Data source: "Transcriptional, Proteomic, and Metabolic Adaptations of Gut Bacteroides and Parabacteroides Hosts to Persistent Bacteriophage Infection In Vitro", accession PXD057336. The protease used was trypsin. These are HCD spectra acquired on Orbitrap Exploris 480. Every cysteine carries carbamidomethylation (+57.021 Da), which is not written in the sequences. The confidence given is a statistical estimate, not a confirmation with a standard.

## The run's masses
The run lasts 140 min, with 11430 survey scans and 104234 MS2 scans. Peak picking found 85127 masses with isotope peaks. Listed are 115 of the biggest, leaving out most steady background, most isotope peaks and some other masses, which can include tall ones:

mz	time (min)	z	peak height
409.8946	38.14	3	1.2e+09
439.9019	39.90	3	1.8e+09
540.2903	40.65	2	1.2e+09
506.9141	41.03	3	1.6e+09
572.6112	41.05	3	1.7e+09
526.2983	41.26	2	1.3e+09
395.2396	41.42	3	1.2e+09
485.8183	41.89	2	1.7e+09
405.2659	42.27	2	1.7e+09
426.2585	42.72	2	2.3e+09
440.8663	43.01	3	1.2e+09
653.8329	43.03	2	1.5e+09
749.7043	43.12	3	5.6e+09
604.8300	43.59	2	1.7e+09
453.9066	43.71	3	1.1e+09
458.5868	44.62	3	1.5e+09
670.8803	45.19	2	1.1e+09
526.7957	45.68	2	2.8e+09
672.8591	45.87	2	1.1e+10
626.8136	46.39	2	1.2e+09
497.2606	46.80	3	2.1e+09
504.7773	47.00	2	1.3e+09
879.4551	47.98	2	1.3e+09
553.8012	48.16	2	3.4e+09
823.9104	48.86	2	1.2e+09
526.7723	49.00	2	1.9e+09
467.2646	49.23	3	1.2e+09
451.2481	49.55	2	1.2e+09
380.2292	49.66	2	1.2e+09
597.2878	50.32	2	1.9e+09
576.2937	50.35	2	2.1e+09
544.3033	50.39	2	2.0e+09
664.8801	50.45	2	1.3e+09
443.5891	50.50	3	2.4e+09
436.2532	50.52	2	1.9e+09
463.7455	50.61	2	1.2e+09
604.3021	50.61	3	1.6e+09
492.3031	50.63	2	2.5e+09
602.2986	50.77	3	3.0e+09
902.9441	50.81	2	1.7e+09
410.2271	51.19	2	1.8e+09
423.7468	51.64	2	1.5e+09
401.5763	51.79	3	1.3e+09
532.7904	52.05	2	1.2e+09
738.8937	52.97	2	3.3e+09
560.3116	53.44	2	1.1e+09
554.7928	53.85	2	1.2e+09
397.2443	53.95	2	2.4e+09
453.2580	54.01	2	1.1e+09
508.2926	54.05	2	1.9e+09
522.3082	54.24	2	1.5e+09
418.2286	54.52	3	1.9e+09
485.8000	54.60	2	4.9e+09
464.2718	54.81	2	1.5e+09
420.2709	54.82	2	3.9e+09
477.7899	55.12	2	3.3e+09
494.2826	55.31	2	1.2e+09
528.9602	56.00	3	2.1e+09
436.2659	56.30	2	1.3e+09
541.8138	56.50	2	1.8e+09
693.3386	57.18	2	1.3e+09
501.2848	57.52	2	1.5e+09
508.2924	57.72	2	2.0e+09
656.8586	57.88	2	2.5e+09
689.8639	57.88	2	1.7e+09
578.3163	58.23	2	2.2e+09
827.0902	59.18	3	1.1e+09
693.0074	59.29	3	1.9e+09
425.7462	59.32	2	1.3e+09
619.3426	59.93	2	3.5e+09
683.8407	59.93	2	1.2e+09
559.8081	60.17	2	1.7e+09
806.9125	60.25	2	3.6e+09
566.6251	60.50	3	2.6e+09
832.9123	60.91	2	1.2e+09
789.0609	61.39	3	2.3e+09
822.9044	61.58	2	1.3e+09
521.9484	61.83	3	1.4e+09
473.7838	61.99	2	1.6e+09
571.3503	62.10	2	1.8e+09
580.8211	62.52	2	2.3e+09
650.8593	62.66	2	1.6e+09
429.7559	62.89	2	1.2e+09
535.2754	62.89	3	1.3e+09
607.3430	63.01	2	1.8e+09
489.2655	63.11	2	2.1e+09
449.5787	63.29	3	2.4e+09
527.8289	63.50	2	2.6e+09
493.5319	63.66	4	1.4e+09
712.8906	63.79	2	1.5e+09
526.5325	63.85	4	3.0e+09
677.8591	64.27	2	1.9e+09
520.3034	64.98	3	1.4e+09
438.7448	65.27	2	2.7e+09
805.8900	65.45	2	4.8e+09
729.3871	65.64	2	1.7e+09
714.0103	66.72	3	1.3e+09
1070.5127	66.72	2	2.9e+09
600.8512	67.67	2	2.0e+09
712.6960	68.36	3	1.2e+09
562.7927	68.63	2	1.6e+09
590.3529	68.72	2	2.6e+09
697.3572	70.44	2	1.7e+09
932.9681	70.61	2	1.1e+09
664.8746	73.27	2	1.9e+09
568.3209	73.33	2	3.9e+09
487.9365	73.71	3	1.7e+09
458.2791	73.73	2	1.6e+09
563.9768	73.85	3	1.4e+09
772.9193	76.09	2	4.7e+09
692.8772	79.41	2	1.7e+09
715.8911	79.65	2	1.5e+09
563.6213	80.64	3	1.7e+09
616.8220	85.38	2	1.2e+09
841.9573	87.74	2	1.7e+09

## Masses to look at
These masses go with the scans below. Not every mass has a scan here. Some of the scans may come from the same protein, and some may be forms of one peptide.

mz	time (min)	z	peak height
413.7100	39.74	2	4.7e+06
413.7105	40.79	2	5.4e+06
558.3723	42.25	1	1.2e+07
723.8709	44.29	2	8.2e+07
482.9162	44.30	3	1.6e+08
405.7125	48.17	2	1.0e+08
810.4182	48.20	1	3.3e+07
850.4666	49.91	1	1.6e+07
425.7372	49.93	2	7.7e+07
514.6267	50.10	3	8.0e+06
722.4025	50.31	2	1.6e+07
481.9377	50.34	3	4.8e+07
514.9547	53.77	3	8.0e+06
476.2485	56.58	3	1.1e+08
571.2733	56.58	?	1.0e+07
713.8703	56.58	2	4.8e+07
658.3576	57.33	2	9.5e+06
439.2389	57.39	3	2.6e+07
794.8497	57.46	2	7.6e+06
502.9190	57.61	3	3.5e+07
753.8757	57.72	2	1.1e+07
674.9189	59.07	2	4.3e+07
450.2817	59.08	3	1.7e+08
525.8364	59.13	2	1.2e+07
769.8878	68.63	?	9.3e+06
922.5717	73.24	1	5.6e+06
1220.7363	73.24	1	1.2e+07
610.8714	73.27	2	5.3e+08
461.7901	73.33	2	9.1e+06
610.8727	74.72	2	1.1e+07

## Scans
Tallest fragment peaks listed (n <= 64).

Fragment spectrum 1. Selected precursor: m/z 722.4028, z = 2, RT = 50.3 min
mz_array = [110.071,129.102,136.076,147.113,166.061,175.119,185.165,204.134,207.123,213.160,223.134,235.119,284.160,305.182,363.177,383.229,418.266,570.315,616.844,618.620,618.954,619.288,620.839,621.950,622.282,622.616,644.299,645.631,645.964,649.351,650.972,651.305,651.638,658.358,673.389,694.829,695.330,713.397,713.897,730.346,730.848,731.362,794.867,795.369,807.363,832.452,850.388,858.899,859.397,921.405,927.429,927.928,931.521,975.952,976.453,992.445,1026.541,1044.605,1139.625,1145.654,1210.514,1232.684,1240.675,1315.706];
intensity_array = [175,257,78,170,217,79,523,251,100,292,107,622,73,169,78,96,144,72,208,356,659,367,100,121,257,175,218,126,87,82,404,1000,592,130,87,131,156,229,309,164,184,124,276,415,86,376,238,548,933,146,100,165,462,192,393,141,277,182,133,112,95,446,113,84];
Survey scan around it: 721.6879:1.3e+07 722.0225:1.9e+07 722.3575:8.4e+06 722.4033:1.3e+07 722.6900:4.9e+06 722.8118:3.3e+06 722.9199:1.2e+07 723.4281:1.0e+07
Shortlist:
1. KGELRPMVDLTGK, fairly high
Protein: Isoleucine--tRNA ligase (ileS, A0A6N2TT18, Bacteroides intestinalis)
Marked peaks:
147.113 y1+ +K
204.134 y2+ +G
305.182 y3+ +T
418.266 y4+ +L
1315.706 y12+
658.358 y12++
1026.541 b9+
1139.625 b10+ +L
570.315 b10++
1240.675 b11+ +T
620.839 b11++
649.351 b12++ +G
129.102 y1-H2O+
713.397 prec-H2O++
713.897 prec-H2O++ M+1
Likely interfering peptide: AYSMANYPAEGDR/2 at m/z 722.81, with y1+ 175.119, y6+ 644.299, y7+ 807.363, y8+ 921.405, y9+ 992.445, y11+ 1210.514

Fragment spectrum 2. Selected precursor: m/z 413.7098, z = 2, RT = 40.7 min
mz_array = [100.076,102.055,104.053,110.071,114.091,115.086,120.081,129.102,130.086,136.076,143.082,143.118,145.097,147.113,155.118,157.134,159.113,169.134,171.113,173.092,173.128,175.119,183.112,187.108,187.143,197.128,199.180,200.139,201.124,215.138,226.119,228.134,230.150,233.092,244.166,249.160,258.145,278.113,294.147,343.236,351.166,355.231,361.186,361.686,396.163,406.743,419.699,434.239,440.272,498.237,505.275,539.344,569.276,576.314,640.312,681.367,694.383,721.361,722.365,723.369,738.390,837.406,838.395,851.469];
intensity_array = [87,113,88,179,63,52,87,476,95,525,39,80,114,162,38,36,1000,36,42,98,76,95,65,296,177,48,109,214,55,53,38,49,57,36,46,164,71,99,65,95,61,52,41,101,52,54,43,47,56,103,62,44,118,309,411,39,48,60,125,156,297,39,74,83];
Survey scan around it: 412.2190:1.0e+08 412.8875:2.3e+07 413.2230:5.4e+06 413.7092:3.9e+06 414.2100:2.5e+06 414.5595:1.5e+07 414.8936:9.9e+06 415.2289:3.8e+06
Shortlist:
1. SVAAGFM(+15.99)K, high
Protein: Isoleucine--tRNA ligase (ileS, A0A6N2TT18, Bacteroides intestinalis)
Marked peaks:
147.113 y1+ +K
294.147 y2+ +M(+15.99)
498.237 y4+ +GF
569.276 y5+ +A
640.312 y6+ +A
187.108 b2+ +SV
258.145 b3+ +A
129.102 y1-H2O+
130.086 y1-NH3+
434.239 y4-CH4SO+
505.275 y5-CH4SO+
576.314 y6-CH4SO+
159.113 a2+
230.150 a3+
104.053 immonium M
120.081 immonium F

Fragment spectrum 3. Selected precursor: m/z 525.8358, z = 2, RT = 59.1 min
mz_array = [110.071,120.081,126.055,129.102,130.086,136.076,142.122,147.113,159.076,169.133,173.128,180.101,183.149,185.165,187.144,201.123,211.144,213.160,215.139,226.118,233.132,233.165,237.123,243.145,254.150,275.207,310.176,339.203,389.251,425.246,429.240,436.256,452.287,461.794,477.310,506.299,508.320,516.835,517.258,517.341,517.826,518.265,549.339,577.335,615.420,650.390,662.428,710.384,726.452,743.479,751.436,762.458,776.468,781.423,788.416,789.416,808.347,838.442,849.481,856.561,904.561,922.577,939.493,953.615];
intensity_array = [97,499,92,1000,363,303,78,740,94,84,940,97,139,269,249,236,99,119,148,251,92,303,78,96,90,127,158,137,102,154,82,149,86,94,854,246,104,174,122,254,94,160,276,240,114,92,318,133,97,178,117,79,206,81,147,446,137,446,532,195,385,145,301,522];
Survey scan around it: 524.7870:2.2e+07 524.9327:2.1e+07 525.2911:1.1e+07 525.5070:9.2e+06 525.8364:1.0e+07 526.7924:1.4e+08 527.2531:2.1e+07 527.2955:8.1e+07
Shortlist:
1. PPLQLINKK, high
Protein: Isoleucine--tRNA ligase (ileS, A0A6N2TT18, Bacteroides intestinalis)
Marked peaks:
147.113 y1+ +K
275.207 y2+ +K
389.251 y3+ +N
615.420 y5+ +LI
743.479 y6+ +Q
856.561 y7+ +L
953.615 y8+ +P
477.310 y8++
436.256 b4+
549.339 b5+ +L
662.428 b6+ +I
776.468 b7+ +N
904.561 b8+ +K
129.102 y1-H2O+
130.086 y1-NH3+
726.452 y6-NH3+
516.835 prec-H2O++
339.203 int. PLQ
452.287 int. PLQL

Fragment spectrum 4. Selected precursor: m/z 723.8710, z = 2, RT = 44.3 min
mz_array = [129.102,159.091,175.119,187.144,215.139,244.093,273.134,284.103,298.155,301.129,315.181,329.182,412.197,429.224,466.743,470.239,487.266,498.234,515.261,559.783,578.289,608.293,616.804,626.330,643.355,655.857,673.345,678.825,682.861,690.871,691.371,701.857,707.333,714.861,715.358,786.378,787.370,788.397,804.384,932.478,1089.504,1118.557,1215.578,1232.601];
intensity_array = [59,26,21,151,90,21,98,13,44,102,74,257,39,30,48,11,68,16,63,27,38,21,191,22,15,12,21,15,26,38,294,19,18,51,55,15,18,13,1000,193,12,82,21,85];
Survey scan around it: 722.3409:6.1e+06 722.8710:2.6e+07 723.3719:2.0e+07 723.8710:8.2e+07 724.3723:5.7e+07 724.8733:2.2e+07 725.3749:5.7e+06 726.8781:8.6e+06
Shortlist:
1. TINWKPESTGTGR, high
Protein: Isoleucine--tRNA ligase (ileS, A0A6N2TT18, Bacteroides intestinalis)
Marked peaks:
175.119 y1+ +R
578.289 y6+
707.333 y7+ +E
804.384 y8+ +P
932.478 y9+ +K
466.743 y9++
1118.557 y10+ +W
559.783 y10++
1232.601 y11+ +N
616.804 y11++
673.345 y12++ +I
215.139 b2+ +TI
329.182 b3+ +N
515.261 b4+ +W
643.355 b5+ +K
786.378 y8-H2O+
498.234 b4-NH3+
626.330 b5-NH3+
187.144 a2+
487.266 a4+
714.861 prec-H2O++
715.358 prec-NH3++
273.134 int. NW-CO
301.129 int. NW
315.181 int. WK
429.224 int. NWK
159.091 immonium W

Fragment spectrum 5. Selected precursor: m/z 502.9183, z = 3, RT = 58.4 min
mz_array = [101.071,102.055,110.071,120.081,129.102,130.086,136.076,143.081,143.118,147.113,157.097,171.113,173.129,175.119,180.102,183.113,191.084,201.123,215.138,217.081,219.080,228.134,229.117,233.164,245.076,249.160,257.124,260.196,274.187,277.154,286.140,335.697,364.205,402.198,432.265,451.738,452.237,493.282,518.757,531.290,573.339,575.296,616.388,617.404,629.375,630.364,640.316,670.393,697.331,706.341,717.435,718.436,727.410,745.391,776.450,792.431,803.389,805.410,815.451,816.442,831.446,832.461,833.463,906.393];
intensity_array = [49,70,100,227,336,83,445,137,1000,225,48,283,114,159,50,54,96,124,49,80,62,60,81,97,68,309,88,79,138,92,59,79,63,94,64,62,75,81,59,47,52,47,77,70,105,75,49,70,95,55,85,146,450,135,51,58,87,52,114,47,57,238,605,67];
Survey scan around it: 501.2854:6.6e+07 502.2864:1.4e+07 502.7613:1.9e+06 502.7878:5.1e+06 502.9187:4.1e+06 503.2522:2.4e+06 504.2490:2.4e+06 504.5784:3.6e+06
Shortlist:
1. LDELDENFVKER, fairly high
Protein: Isoleucine--tRNA ligase (ileS, A0A6N2TT18, Bacteroides intestinalis)
Marked peaks:
175.119 y1+ +R
432.265 y3+ +KE
792.431 y6+ +NFV
518.757 y8++ +DE
575.296 y9++ +L
697.331 y11++ +DE
229.117 b2+ +LD
452.237 y7-H2O++
201.123 a2+
102.055 immonium E
120.081 immonium F

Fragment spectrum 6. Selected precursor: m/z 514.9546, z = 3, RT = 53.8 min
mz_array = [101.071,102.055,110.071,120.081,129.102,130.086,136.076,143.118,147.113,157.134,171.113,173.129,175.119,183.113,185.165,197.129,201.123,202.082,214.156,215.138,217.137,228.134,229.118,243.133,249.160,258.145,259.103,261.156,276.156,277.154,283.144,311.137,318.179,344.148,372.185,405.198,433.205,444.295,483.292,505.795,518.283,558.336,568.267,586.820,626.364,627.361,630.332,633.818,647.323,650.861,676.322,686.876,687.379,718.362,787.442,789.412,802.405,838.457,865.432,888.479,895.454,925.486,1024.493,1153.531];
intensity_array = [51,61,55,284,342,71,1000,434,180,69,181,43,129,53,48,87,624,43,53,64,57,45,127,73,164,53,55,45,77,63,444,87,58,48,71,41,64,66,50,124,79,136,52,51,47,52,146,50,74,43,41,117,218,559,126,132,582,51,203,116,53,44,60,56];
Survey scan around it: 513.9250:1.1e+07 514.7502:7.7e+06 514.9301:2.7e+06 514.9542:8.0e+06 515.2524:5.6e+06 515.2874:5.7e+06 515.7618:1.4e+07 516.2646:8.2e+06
Shortlist:
1. AVISNGLVLDKN(+0.98)GNK, high
Protein: Isoleucine--tRNA ligase (ileS, A0A6N2TT18, Bacteroides intestinalis)
Marked peaks:
147.113 y1+ +K
261.156 y2+ +N
318.179 y3+ +G
433.205 y4+ +N(+0.98)
676.322 y6+ +DK
789.412 y7+ +L
888.479 y8+ +V
586.820 y11++ +NGL
630.332 y12++ +S
686.876 y13++ +I
171.113 b2+ +AV
129.102 y1-H2O+
130.086 y1-NH3+
143.118 a2+

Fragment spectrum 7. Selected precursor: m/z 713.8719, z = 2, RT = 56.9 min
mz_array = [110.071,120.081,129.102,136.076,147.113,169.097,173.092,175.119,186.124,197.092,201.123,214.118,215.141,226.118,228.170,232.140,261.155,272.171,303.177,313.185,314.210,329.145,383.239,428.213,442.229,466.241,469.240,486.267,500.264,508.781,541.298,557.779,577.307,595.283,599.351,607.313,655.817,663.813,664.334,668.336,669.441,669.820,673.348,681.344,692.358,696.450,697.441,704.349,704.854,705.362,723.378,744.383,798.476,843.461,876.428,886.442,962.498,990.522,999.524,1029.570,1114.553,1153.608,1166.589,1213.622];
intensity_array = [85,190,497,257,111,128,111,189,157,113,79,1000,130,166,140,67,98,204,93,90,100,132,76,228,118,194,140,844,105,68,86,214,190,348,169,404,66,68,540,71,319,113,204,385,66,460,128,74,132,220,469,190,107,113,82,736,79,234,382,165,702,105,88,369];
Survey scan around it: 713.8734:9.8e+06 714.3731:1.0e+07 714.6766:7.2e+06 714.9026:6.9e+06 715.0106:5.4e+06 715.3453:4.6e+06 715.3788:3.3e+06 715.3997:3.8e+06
Shortlist:
1. VNVDLYKEYAGR, high
Protein: Isoleucine--tRNA ligase (ileS, A0A6N2TT18, Bacteroides intestinalis)
Marked peaks:
175.119 y1+ +R
232.140 y2+ +G
303.177 y3+ +A
466.241 y4+ +Y
595.283 y5+ +E
723.378 y6+ +K
886.442 y7+ +Y
999.524 y8+ +L
500.264 y8++
1114.553 y9+ +D
557.779 y9++
1213.622 y10+ +V
607.313 y10++
664.334 y11++ +N
214.118 b2+ +VN
313.185 b3+ +V
428.213 b4+ +D
541.298 b5+ +L
655.817 y11-NH3++
197.092 b2-NH3+
186.124 a2+
705.362 prec-NH3++
329.145 int. NVD
442.229 int. NVDL
136.076 immonium Y
Likely interfering peptide: VSGM(+15.99)AAEGGNYVFVAPDKEGK/3 at m/z 714.68, with y1+ 147.113, y6+ 673.348, y7+ 744.383, y8+ 843.461, y9+ 990.522

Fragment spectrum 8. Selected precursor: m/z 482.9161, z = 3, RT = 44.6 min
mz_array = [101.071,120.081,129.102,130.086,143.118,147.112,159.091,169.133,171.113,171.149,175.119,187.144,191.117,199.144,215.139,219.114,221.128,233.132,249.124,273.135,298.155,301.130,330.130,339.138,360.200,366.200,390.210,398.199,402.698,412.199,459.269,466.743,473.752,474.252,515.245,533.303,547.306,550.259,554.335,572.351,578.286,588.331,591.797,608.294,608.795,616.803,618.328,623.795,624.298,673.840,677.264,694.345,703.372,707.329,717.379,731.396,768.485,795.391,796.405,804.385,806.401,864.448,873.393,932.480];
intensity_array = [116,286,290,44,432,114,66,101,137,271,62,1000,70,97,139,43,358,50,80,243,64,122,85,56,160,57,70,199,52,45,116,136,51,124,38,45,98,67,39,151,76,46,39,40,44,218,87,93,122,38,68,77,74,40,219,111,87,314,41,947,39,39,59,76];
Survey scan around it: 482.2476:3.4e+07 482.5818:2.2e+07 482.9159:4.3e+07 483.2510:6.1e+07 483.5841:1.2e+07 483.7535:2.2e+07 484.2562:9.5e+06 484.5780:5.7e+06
Same neutral mass as scan 4, in a different charge state and at about the same time. The peaks in common include scan 4's b2+, y1+, y6+, y7+, y8+, y9+, y9++ and y11++.
Shortlist:
1. TINWKPESTGTGR, high
Protein: Isoleucine--tRNA ligase (ileS, A0A6N2TT18, Bacteroides intestinalis)
Marked peaks:
175.119 y1+ +R
390.210 y4+ +GTG
578.286 y6+ +ST
707.329 y7+ +E
804.385 y8+ +P
402.698 y8++
932.480 y9+ +K
466.743 y9++
616.803 y11++ +NW
215.139 b2+ +TI
187.144 a2+
159.091 immonium W
Likely interfering peptide: RGDM(+15.99)NSPVLVGGAR/3 at m/z 482.25, with y4+ 360.200, y5+ 459.269, y6+ 572.351, b6+ 677.264, b8+ 873.393

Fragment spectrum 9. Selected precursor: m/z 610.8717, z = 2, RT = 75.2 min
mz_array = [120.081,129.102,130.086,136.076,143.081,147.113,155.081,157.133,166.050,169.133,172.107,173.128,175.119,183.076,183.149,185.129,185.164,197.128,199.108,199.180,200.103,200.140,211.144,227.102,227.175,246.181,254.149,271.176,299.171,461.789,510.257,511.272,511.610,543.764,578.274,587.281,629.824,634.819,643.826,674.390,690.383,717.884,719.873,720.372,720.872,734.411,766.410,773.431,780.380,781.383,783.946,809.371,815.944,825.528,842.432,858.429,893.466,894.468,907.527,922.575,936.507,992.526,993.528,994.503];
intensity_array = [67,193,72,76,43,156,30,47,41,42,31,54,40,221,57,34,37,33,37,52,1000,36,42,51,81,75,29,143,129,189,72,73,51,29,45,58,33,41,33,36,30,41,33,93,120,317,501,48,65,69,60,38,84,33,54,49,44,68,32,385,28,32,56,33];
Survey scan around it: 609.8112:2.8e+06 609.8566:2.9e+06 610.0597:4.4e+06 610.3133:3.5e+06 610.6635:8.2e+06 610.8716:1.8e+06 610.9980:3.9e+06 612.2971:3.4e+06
Shortlist:
1. AAGVPPLQLINK, high
Protein: Isoleucine--tRNA ligase (ileS, A0A6N2TT18, Bacteroides intestinalis)
Marked peaks:
147.113 y1+ +K
922.575 y8+
461.789 y8++
143.081 b2+ +AA
200.103 b3+ +G
299.171 b4+ +V
129.102 y1-H2O+
130.086 y1-NH3+
172.107 a3+
271.176 a4+
254.149 int. GVP

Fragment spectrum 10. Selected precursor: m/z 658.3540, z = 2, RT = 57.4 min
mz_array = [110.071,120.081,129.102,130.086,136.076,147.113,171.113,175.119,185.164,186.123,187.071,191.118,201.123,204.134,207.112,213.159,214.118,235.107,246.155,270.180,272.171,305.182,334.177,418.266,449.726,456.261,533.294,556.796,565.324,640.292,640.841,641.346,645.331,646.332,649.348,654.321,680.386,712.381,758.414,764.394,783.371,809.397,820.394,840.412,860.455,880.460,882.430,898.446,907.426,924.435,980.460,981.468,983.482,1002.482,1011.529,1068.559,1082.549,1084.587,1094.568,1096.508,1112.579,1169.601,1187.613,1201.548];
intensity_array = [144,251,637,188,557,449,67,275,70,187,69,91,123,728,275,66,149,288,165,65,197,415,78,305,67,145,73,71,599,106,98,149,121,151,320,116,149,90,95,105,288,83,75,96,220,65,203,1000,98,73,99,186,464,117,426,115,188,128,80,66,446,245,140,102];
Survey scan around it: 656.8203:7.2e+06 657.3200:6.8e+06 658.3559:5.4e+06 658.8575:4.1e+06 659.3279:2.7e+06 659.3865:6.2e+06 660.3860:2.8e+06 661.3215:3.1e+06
Relative to scan 1, the neutral mass is about 128.10 Da lighter. The peaks in common include that scan's y1+, y2+, y3+ and y4+. Shifted by that mass, divided by the ion's charge: that scan's b9+ to 898.446 (b8+ here), b10+ to 1011.529 (b9+ here), b11+ to 1112.579 (b10+ here), b11++ to 556.796 (b10++ here).
Shortlist:
1. GELRPMVDLTGK, high
Protein: Isoleucine--tRNA ligase (ileS, A0A6N2TT18, Bacteroides intestinalis)
Marked peaks:
147.113 y1+ +K
204.134 y2+ +G
305.182 y3+ +T
418.266 y4+ +L
533.294 y5+ +D
860.455 y8+ +PMV
565.324 y10++ +LR
187.071 b2+ +GE
456.261 b4+ +LR
898.446 b8+
449.726 b8++
1011.529 b9+ +L
1112.579 b10+ +T
556.796 b10++
1169.601 b11+ +G
129.102 y1-H2O+
130.086 y1-NH3+
186.123 y2-H2O+
1094.568 b10-H2O+
1084.587 a10+
649.348 prec-H2O++
Likely interfering peptide: SFVTVEYQSTR/2 at m/z 658.83, with y1+ 175.119, b2+ 235.107, b3+ 334.177, y5+ 654.321, y7+ 882.430, y8+ 983.482, y9+ 1082.549

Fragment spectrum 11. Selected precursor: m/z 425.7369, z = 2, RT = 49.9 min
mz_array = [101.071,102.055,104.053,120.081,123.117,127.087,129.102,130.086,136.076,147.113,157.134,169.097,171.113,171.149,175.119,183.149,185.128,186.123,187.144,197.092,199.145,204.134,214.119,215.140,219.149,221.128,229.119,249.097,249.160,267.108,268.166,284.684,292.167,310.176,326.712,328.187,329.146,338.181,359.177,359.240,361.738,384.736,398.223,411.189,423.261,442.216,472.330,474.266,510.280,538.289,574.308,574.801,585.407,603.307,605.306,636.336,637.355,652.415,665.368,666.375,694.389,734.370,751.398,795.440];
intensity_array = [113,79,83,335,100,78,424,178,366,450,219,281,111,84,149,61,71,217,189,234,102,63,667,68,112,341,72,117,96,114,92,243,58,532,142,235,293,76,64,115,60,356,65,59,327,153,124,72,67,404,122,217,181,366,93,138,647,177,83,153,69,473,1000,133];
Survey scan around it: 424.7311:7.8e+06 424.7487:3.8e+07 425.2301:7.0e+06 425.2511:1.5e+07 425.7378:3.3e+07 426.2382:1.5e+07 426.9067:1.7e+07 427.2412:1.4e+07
Relative to scan 7, this peptide measures about 576.27 Da lighter. Shared peaks include that scan's b2+. Moved by the same mass: that scan's y6+ to 147.113 (y1+ here), y7+ to 310.176 (y2+ here), y8+ to 423.261 (y3+ here), y9+ to 538.289 (y4+ here), y10+ to 637.355 (y5+ here).
Shortlist:
1. VNVDLYK, high
Protein: Isoleucine--tRNA ligase (ileS, A0A6N2TT18, Bacteroides intestinalis)
Marked peaks:
147.113 y1+ +K
310.176 y2+ +Y
423.261 y3+ +L
538.289 y4+ +D
637.355 y5+ +V
751.398 y6+ +N
214.119 b2+ +VN
129.102 y1-H2O+
130.086 y1-NH3+
292.167 y2-H2O+
734.370 y6-NH3+
197.092 b2-NH3+
411.189 b4-NH3+
186.123 a2+
229.119 int. DL
328.187 int. VDL
329.146 int. NVD
136.076 immonium Y

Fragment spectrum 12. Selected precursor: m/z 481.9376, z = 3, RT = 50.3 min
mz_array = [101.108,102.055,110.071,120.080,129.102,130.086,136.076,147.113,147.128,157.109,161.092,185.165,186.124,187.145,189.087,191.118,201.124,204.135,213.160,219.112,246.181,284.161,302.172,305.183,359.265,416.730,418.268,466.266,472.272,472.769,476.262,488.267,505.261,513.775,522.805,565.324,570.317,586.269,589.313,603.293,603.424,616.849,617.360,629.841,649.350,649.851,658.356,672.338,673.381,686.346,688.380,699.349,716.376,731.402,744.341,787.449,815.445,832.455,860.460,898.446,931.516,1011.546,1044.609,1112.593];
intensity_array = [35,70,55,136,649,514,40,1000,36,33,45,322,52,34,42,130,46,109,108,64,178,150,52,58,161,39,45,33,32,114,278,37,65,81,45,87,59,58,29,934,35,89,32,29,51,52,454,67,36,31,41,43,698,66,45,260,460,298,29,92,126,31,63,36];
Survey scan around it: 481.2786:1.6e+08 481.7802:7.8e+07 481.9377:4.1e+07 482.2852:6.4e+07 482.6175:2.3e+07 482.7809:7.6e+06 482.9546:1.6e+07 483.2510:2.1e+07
The same neutral mass as scan 1, in a different charge state and at about the same time. Recurring here: that scan's b10++, b12++, y1+, y2+, y3+, y4+ and y12++.
Shortlist:
1. KGELRPMVDLTGK, high
Protein: Isoleucine--tRNA ligase (ileS, A0A6N2TT18, Bacteroides intestinalis)
Marked peaks:
147.113 y1+ +K
204.135 y2+ +G
305.183 y3+ +T
418.268 y4+ +L
860.460 y8+
565.324 y10++ +LR
629.841 y11++ +E
658.356 y12++ +G
186.124 b2+ +KG
513.775 b9++
570.317 b10++ +L
649.350 b12++ +TG
129.102 y1-H2O+
130.086 y1-NH3+
201.124 y4-NH3++
505.261 b9-NH3++
101.108 a1+
476.262 prec-NH3+++
102.055 immonium E
649.851 b12++ M+1
Likely interfering peptide: VLSTLVTNDNLKK/3 at m/z 482.28, with b2+ 213.160, y5+ 617.360, y6+ 731.402, y7+ 832.455, y8+ 931.516, y9+ 1044.609

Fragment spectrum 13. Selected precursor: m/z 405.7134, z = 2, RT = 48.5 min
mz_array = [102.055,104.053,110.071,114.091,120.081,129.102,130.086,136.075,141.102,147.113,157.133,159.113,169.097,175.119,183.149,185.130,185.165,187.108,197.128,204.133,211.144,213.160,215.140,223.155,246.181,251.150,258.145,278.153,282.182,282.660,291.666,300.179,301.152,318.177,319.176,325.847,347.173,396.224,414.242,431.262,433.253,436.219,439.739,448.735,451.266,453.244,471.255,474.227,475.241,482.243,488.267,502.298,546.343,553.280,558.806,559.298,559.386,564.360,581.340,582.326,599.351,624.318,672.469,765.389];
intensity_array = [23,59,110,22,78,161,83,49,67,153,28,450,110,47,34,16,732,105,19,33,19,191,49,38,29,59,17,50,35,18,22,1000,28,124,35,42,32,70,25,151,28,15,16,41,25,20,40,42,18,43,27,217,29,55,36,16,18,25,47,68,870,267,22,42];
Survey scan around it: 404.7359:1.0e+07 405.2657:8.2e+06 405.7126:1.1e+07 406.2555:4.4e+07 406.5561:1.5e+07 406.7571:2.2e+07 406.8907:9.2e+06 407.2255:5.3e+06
Relative to scan 2, the neutral mass is about 15.99 Da lighter. The peaks in common include that scan's b2+, b3+ and y1+. Shifted by that mass: scan 2's y2+ to 278.153, y4+ to 482.243, y5+ to 553.280, y6+ to 624.318.
Shortlist:
1. SVAAGFMK, high
Protein: Isoleucine--tRNA ligase (ileS, A0A6N2TT18, Bacteroides intestinalis)
Marked peaks:
147.113 y1+ +K
278.153 y2+ +M
482.243 y4+ +GF
553.280 y5+ +A
624.318 y6+ +A
187.108 b2+ +SV
258.145 b3+ +A
129.102 y1-H2O+
130.086 y1-NH3+
169.097 b2-H2O+
159.113 a2+
347.173 int. AAGF
104.053 immonium M
120.081 immonium F
Likely interfering peptide: VIPALNGK/2 at m/z 406.26, with y2+ 204.133, b2+ 213.160, y3+ 318.177, y4+ 431.262, y5+ 502.298, y6+ 599.351

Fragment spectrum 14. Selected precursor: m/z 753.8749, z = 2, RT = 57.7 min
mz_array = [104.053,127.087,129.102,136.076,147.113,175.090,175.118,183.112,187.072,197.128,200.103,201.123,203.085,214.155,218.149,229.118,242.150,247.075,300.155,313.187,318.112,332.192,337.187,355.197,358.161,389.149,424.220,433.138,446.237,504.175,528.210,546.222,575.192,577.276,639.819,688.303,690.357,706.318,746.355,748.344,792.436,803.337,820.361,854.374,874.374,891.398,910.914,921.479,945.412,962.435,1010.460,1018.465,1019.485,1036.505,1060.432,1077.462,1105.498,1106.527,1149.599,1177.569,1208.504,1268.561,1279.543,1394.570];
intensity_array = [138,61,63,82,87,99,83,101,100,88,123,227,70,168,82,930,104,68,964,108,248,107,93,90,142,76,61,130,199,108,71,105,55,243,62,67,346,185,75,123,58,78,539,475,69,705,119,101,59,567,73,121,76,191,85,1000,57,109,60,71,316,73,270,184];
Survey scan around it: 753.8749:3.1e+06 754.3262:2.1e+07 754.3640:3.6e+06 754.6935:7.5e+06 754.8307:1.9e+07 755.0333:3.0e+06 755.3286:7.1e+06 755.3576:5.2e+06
Same neutral mass as scan 5, at another charge. Shared peaks include that scan's b2+, y1+ and y6+.
Shortlist:
1. LDELDENFVKER, high
Protein: Isoleucine--tRNA ligase (ileS, A0A6N2TT18, Bacteroides intestinalis)
Marked peaks:
175.118 y1+ +R
792.436 y6+
921.479 y7+ +E
1036.505 y8+ +D
1149.599 y9+ +L
639.819 y10++ +E
229.118 b2+ +LD
358.161 b3+ +E
1019.485 y8-NH3+
201.123 a2+
Likely interfering peptide: IDAMDAANEMNNAK/2 at m/z 754.33, with y1+ 147.113, y2+ 218.149, b3+ 300.155, y3+ 332.192, y4+ 446.237, b5+ 546.222, y5+ 577.276, y6+ 706.318, y7+ 820.361, y8+ 891.398, y9+ 962.435, y10+ 1077.462, y11+ 1208.504, y12+ 1279.543, y13+ 1394.570

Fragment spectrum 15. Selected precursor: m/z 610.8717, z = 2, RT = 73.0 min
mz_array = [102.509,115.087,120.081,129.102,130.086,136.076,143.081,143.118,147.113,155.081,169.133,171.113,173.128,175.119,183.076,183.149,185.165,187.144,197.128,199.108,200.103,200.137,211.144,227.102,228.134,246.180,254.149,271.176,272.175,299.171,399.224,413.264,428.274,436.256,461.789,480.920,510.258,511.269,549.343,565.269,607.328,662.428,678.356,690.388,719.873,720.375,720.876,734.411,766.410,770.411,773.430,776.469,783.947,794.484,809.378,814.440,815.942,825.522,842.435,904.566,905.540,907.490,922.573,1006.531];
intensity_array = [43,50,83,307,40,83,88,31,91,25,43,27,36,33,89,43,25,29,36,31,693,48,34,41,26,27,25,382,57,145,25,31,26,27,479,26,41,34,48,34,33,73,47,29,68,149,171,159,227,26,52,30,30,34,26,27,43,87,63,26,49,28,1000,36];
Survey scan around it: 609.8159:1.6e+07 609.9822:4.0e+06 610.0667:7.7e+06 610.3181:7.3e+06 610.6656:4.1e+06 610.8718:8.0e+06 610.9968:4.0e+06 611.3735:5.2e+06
The same precursor as scan 9, but 2 min earlier. Recurring here: that scan's b2+, b3+, b4+, y1+, y8+ and y8++.
Shortlist:
1. AAGVPPLQLINK, high
Protein: Isoleucine--tRNA ligase (ileS, A0A6N2TT18, Bacteroides intestinalis)
Marked peaks:
147.113 y1+ +K
825.522 y7+
413.264 y7++
922.573 y8+ +P
461.789 y8++
143.081 b2+ +AA
200.103 b3+ +G
299.171 b4+ +V
129.102 y1-H2O+
130.086 y1-NH3+
905.540 y8-NH3+
115.087 a2+
271.176 a4+
169.133 int. VP-CO
183.149 int. PL-CO
197.128 int. VP
211.144 int. PL
228.134 int. IN
254.149 int. GVP
436.256 int. PPLQ
549.343 int. PPLQL
662.428 int. PPLQLI

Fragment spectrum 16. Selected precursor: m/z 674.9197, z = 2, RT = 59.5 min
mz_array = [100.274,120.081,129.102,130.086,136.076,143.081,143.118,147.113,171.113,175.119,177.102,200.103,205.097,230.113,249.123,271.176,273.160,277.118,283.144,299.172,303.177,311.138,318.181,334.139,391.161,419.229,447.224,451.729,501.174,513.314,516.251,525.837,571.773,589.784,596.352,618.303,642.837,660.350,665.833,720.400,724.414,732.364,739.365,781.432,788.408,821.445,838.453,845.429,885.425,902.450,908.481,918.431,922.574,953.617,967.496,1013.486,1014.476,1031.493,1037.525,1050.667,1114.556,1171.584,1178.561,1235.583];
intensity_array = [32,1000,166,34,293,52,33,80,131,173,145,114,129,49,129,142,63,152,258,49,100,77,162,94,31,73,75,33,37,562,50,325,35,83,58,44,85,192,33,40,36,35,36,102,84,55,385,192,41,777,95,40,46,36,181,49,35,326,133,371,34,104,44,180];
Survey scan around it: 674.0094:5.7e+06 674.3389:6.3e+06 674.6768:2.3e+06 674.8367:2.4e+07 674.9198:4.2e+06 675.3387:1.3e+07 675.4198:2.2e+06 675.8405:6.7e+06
Against scan 9, this peptide measures about 128.10 Da heavier. Shared peaks include scan 9's b2+, b3+, b4+ and y1+. Shifted by that mass, divided by the ion's charge: scan 9's y8+ to 1050.667 (y9+ here), y8++ to 525.837 (y9++ here).
Shortlist:
1. AAGVPPLQLINKK, fairly high
Protein: Isoleucine--tRNA ligase (ileS, A0A6N2TT18, Bacteroides intestinalis)
Marked peaks:
147.113 y1+ +K
953.617 y8+
1050.667 y9+ +P
525.837 y9++
143.081 b2+ +AA
200.103 b3+ +G
299.172 b4+ +V
129.102 y1-H2O+
130.086 y1-NH3+
271.176 a4+
Likely interfering peptide: IGFEGGQM(+15.99)PIQR/2 at m/z 674.84, with b2+ 171.113, y1+ 175.119, y2+ 303.177, b3+ 318.181, b4+ 447.224, y4+ 513.314, y5+ 660.350, y6+ 788.408, y7+ 845.429, y8+ 902.450, y9+ 1031.493, y10+ 1178.561, y11+ 1235.583

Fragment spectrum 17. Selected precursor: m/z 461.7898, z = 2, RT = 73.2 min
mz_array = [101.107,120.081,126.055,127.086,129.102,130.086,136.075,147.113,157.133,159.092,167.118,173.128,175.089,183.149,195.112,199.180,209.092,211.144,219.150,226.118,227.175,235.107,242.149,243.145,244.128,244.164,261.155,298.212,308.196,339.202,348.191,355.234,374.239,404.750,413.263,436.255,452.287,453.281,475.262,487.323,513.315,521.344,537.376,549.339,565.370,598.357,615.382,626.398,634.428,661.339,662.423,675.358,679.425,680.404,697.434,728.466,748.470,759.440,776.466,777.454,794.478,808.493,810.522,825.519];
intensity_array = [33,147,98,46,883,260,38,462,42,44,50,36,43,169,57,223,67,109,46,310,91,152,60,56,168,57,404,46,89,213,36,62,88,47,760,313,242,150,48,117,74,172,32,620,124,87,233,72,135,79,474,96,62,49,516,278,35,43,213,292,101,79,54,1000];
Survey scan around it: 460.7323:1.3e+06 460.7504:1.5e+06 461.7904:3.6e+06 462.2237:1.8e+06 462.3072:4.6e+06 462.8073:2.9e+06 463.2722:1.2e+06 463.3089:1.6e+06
Compared with scan 3, the neutral mass is about 128.09 Da lighter. Shared peaks include scan 3's b4+, b5+, b6+, b7+ and y1+. Moved by the same mass: that scan's y3+ to 261.155 (y2+ here), y5+ to 487.323 (y4+ here), y6+ to 615.382 (y5+ here), y7+ to 728.466 (y6+ here), y8+ to 825.519 (y7+ here).
Shortlist:
1. PPLQLINK, high
Protein: Isoleucine--tRNA ligase (ileS, A0A6N2TT18, Bacteroides intestinalis)
Marked peaks:
147.113 y1+ +K
261.155 y2+ +N
374.239 y3+ +I
487.323 y4+ +L
244.164 y4++
615.382 y5+ +Q
728.466 y6+ +L
825.519 y7+ +P
413.263 y7++
195.112 b2+ +PP
308.196 b3+ +L
436.255 b4+ +Q
549.339 b5+ +L
662.423 b6+ +I
776.466 b7+ +N
129.102 y1-H2O+
130.086 y1-NH3+
243.145 y2-H2O+
244.128 y2-NH3+
598.357 y5-NH3+
808.493 y7-NH3+
404.750 y7-NH3++
759.440 b7-NH3+
167.118 a2+
521.344 a5+
634.428 a6+
748.470 a7+
453.281 prec-NH3++
183.149 int. PL-CO
199.180 int. LI-CO
211.144 int. PL
227.175 int. LI
242.149 int. LQ
339.202 int. PLQ
355.234 int. LQL
452.287 int. PLQL
565.370 int. PLQLI
101.107 immonium K

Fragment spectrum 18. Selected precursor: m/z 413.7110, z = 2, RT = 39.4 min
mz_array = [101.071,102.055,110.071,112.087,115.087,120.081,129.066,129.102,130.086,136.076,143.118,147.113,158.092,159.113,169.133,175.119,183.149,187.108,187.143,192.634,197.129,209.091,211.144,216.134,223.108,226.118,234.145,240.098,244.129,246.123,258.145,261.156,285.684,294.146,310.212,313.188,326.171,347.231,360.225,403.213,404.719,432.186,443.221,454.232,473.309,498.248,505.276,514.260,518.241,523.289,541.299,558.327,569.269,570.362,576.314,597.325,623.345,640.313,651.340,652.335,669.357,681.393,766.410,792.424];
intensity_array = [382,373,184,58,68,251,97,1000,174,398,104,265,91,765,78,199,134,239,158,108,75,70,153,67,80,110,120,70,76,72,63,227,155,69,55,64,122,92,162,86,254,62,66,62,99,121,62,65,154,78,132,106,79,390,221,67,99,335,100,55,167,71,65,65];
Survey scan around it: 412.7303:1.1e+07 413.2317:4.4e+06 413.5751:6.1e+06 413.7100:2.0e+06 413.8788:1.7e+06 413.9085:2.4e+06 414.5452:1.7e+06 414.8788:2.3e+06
Same precursor as scan 2. Recurring here: scan 2's b2+, b3+, y1+, y2+, y5+ and y6+.
Shortlist:
1. SVAAGFM(+15.99)K, fairly high
Protein: Isoleucine--tRNA ligase (ileS, A0A6N2TT18, Bacteroides intestinalis)
Marked peaks:
147.113 y1+ +K
294.146 y2+ +M(+15.99)
569.269 y5+ +AGF
640.313 y6+ +A
187.108 b2+ +SV
258.145 b3+ +A
129.102 y1-H2O+
130.086 y1-NH3+
505.276 y5-CH4SO+
576.314 y6-CH4SO+
159.113 a2+
120.081 immonium F
Likely interfering peptide: KSPVEQPLVNK/3 at m/z 413.58, with b2+ 216.134, y2+ 261.156, b3+ 313.188, y3+ 360.225, y4+ 473.309, b5+ 541.299, y5+ 570.362, b6+ 669.357, b7+ 766.410

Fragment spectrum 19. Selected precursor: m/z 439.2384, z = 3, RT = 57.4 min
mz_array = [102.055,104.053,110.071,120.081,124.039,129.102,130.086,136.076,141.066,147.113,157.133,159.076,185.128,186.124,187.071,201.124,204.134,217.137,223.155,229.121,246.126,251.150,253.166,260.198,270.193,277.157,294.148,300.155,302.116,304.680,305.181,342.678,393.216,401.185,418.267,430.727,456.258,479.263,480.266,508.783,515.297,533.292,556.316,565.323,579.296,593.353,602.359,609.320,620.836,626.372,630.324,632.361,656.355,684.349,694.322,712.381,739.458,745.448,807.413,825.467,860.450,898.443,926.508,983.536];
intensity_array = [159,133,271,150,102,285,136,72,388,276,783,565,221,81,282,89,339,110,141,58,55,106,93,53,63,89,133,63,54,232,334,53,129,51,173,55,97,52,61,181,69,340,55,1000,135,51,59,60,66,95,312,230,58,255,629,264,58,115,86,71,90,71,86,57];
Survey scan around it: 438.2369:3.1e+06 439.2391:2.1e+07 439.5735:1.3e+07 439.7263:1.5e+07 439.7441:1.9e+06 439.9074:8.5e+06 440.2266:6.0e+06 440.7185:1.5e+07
The same neutral mass as scan 10, at another charge and at about the same time. Shared peaks include scan 10's b8+, y1+, y2+, y3+, y4+, y5+, y8+ and y10++.
Shortlist:
1. GELRPMVDLTGK, high
Protein: Isoleucine--tRNA ligase (ileS, A0A6N2TT18, Bacteroides intestinalis)
Marked peaks:
147.113 y1+ +K
204.134 y2+ +G
305.181 y3+ +T
418.267 y4+ +L
533.292 y5+ +D
632.361 y6+ +V
860.450 y8+ +PM
430.727 y8++
508.783 y9++ +R
565.323 y10++ +L
187.071 b2+ +GE
300.155 b3+ +L
456.258 b4+ +R
277.157 b5++ +P
684.349 b6+ +M
342.678 b6++
898.443 b8+ +VD
129.102 y1-H2O+
130.086 y1-NH3+
186.124 y2-H2O+
201.124 y4-NH3++
556.316 y10-H2O++
620.836 y11-H2O++
159.076 a2+
656.355 a6+
270.193 int. LR
102.055 immonium E
104.053 immonium M

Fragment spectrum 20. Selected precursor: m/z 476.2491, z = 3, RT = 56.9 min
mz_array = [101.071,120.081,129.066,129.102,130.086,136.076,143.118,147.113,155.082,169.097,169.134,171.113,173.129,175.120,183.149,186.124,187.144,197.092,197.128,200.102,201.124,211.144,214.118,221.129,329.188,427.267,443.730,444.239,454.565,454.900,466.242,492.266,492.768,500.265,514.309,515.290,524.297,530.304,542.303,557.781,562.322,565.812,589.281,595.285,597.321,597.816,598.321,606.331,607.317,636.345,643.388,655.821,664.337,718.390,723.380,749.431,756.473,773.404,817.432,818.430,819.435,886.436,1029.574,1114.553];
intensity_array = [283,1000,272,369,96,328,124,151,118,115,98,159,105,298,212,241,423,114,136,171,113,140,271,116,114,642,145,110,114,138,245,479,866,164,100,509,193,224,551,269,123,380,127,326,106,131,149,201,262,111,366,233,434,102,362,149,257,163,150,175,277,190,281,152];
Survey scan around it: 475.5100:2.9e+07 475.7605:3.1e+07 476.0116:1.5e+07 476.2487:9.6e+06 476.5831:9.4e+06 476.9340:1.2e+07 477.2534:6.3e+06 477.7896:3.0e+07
Same neutral mass as scan 7, at another charge and at about the same time. Recurring here: that scan's y5+, y6+, y7+, y8++, y9+, y9++, y10++ and y11++.
Shortlist:
1. VNVDLYKEYAGR, high
Protein: Isoleucine--tRNA ligase (ileS, A0A6N2TT18, Bacteroides intestinalis)
Marked peaks:
175.120 y1+ +R
466.242 y4+ +YAG
595.285 y5+ +E
723.380 y6+ +K
886.436 y7+ +Y
443.730 y7++
500.265 y8++ +L
1114.553 y9+ +D
557.781 y9++
607.317 y10++ +V
664.337 y11++ +N
214.118 b2+ +VN
655.821 y11-NH3++
197.092 b2-NH3+
186.124 a2+
136.076 immonium Y
Likely interfering peptide: AGAVTPLTHSSFLK/3 at m/z 476.93, with b2+ 129.066, y1+ 147.113, b3+ 200.102, y6+ 718.390, y7+ 819.435, y9+ 1029.574

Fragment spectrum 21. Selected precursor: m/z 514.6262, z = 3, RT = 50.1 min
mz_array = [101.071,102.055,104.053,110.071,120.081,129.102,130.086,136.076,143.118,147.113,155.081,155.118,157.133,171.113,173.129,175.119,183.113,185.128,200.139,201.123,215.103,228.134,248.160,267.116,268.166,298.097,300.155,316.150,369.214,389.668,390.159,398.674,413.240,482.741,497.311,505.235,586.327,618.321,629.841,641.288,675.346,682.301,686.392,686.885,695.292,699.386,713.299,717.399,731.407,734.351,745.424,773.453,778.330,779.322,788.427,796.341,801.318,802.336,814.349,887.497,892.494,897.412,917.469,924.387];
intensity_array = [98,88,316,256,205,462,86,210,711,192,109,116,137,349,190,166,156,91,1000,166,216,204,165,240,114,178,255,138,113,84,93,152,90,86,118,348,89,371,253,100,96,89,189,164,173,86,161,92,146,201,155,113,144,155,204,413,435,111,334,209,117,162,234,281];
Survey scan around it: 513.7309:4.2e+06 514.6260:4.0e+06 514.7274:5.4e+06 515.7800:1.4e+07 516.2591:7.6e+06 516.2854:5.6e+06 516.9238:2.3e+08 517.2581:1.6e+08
Compared with scan 6, the neutral mass is about 0.99 Da lighter. Shared peaks include that scan's b2+ and y1+. Moved by the same mass, divided by the ion's charge: scan 6's y6+ to 675.346, y7+ to 788.427, y8+ to 887.497, y11++ to 586.327, y12++ to 629.841.
Shortlist:
1. AVISNGLVLDKNGNK, high
Protein: Isoleucine--tRNA ligase (ileS, A0A6N2TT18, Bacteroides intestinalis)
Marked peaks:
147.113 y1+ +K
675.346 y6+
788.427 y7+ +L
887.497 y8+ +V
586.327 y11++ +NGL
629.841 y12++ +S
686.392 y13++ +I
171.113 b2+ +AV
129.102 y1-H2O+
130.086 y1-NH3+
143.118 a2+

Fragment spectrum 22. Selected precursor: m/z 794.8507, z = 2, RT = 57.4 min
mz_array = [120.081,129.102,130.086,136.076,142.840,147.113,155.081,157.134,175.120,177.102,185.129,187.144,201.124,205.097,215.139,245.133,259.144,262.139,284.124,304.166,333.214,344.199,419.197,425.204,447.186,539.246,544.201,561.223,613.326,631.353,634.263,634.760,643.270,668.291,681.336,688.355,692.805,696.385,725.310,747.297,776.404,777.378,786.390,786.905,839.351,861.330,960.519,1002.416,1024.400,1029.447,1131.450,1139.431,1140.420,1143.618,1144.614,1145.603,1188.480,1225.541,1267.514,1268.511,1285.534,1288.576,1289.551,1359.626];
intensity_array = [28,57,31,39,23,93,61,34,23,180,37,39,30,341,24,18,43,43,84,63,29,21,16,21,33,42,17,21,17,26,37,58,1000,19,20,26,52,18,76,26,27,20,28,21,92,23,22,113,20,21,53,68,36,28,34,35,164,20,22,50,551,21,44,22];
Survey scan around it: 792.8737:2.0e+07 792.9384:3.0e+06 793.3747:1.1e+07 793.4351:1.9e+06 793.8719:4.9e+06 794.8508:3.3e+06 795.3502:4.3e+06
Shortlist:
1. GFVPGEYNGENYDK, high
Protein: Isoleucine--tRNA ligase (ileS, A0A6N2TT18, Bacteroides intestinalis)
Marked peaks:
147.113 y1+ +K
262.139 y2+ +D
425.204 y3+ +Y
539.246 y4+ +N
668.291 y5+ +E
725.310 y6+ +G
839.351 y7+ +N
1002.416 y8+ +Y
1131.450 y9+ +E
1188.480 y10+ +G
1285.534 y11+ +P
643.270 y11++
692.805 y12++ +V
205.097 b2+ +GF
304.166 b3+ +V
129.102 y1-H2O+
130.086 y1-NH3+
1267.514 y11-H2O+
1268.511 y11-NH3+
634.263 y11-H2O++
634.760 y11-NH3++
177.102 a2+
155.081 int. PG
284.124 int. PGE
344.199 int. FVP
447.186 int. PGEY
120.081 immonium F
136.076 immonium Y

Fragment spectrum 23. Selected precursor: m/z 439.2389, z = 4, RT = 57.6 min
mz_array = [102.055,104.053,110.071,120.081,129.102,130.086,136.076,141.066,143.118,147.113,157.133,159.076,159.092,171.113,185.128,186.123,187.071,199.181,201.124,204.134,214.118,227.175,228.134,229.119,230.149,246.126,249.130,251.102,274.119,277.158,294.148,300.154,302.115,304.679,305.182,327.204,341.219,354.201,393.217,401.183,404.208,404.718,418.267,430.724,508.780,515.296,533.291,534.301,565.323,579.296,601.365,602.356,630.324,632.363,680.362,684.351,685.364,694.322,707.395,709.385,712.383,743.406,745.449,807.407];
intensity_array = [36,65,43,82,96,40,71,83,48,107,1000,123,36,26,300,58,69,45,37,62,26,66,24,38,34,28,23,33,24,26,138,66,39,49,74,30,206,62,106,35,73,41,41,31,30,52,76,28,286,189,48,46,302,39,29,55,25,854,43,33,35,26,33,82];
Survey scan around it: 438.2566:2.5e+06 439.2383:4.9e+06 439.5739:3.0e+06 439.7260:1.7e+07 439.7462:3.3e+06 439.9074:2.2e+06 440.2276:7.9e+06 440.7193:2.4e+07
Against scan 10, this peptide measures about 438.23 Da heavier. Recurring here: scan 10's b2+ and y1+. Shifted by that mass: scan 10's y3+ to 743.406 (y6+ here).
Shortlist:
1. GELRPMVDLTGKFYK, fairly high
Protein: Isoleucine--tRNA ligase (ileS, A0A6N2TT18, Bacteroides intestinalis)
Marked peaks:
147.113 y1+ +K
743.406 y6+
187.071 b2+ +GE
300.154 b3+ +L
277.158 b5++ +RP
684.351 b6+ +M
129.102 y1-H2O+
130.086 y1-NH3+
159.076 a2+
102.055 immonium E
104.053 immonium M
120.081 immonium F
136.076 immonium Y
Likely interfering peptide: ALDWVM(+15.99)K/2 at m/z 439.73, with b2+ 185.128, y2+ 294.148, y3+ 393.217, y4+ 579.296, y5+ 694.322, y6+ 807.407

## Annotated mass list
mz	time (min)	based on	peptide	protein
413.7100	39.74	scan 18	SVAAGFM(+15.99)K	ileS
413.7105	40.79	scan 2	SVAAGFM(+15.99)K	ileS
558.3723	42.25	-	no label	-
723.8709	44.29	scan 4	TINWKPESTGTGR	ileS
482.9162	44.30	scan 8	TINWKPESTGTGR	ileS
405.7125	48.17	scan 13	SVAAGFMK	ileS
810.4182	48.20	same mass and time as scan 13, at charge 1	SVAAGFMK	ileS
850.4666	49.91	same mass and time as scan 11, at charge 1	VNVDLYK	ileS
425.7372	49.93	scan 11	VNVDLYK	ileS
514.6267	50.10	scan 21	AVISNGLVLDKNGNK	ileS
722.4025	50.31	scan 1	KGELRPMVDLTGK	ileS
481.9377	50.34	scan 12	KGELRPMVDLTGK	ileS
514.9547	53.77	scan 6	AVISNGLVLDKN(+0.98)GNK	ileS
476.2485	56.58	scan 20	VNVDLYKEYAGR	ileS
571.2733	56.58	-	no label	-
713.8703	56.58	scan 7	VNVDLYKEYAGR	ileS
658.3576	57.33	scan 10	GELRPMVDLTGK	ileS
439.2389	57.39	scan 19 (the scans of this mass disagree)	GELRPMVDLTGK	ileS
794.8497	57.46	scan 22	GFVPGEYNGENYDK	ileS
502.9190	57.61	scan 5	LDELDENFVKER	ileS
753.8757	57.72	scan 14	LDELDENFVKER	ileS
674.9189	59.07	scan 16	AAGVPPLQLINKK	ileS
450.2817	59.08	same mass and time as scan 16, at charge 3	AAGVPPLQLINKK	ileS
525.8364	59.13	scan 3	PPLQLINKK	ileS
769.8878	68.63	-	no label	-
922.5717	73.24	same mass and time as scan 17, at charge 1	PPLQLINK	ileS
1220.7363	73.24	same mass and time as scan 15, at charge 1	AAGVPPLQLINK	ileS
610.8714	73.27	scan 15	AAGVPPLQLINK	ileS
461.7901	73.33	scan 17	PPLQLINK	ileS
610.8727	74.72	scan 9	AAGVPPLQLINK	ileS

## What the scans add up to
- Scans 1, 2, 3, 4, 5, 6, 7, 8, 9, 10, 11, 12, 13, 14, 15, 16, 17, 18, 19, 20, 21, 22 and 23: 14 peptides of Isoleucine--tRNA ligase (ileS, A0A6N2TT18, Bacteroides intestinalis). These scans cover residues 366-417, 493-505, 555-562, 570-583 and 675-689 of its 1141 residues.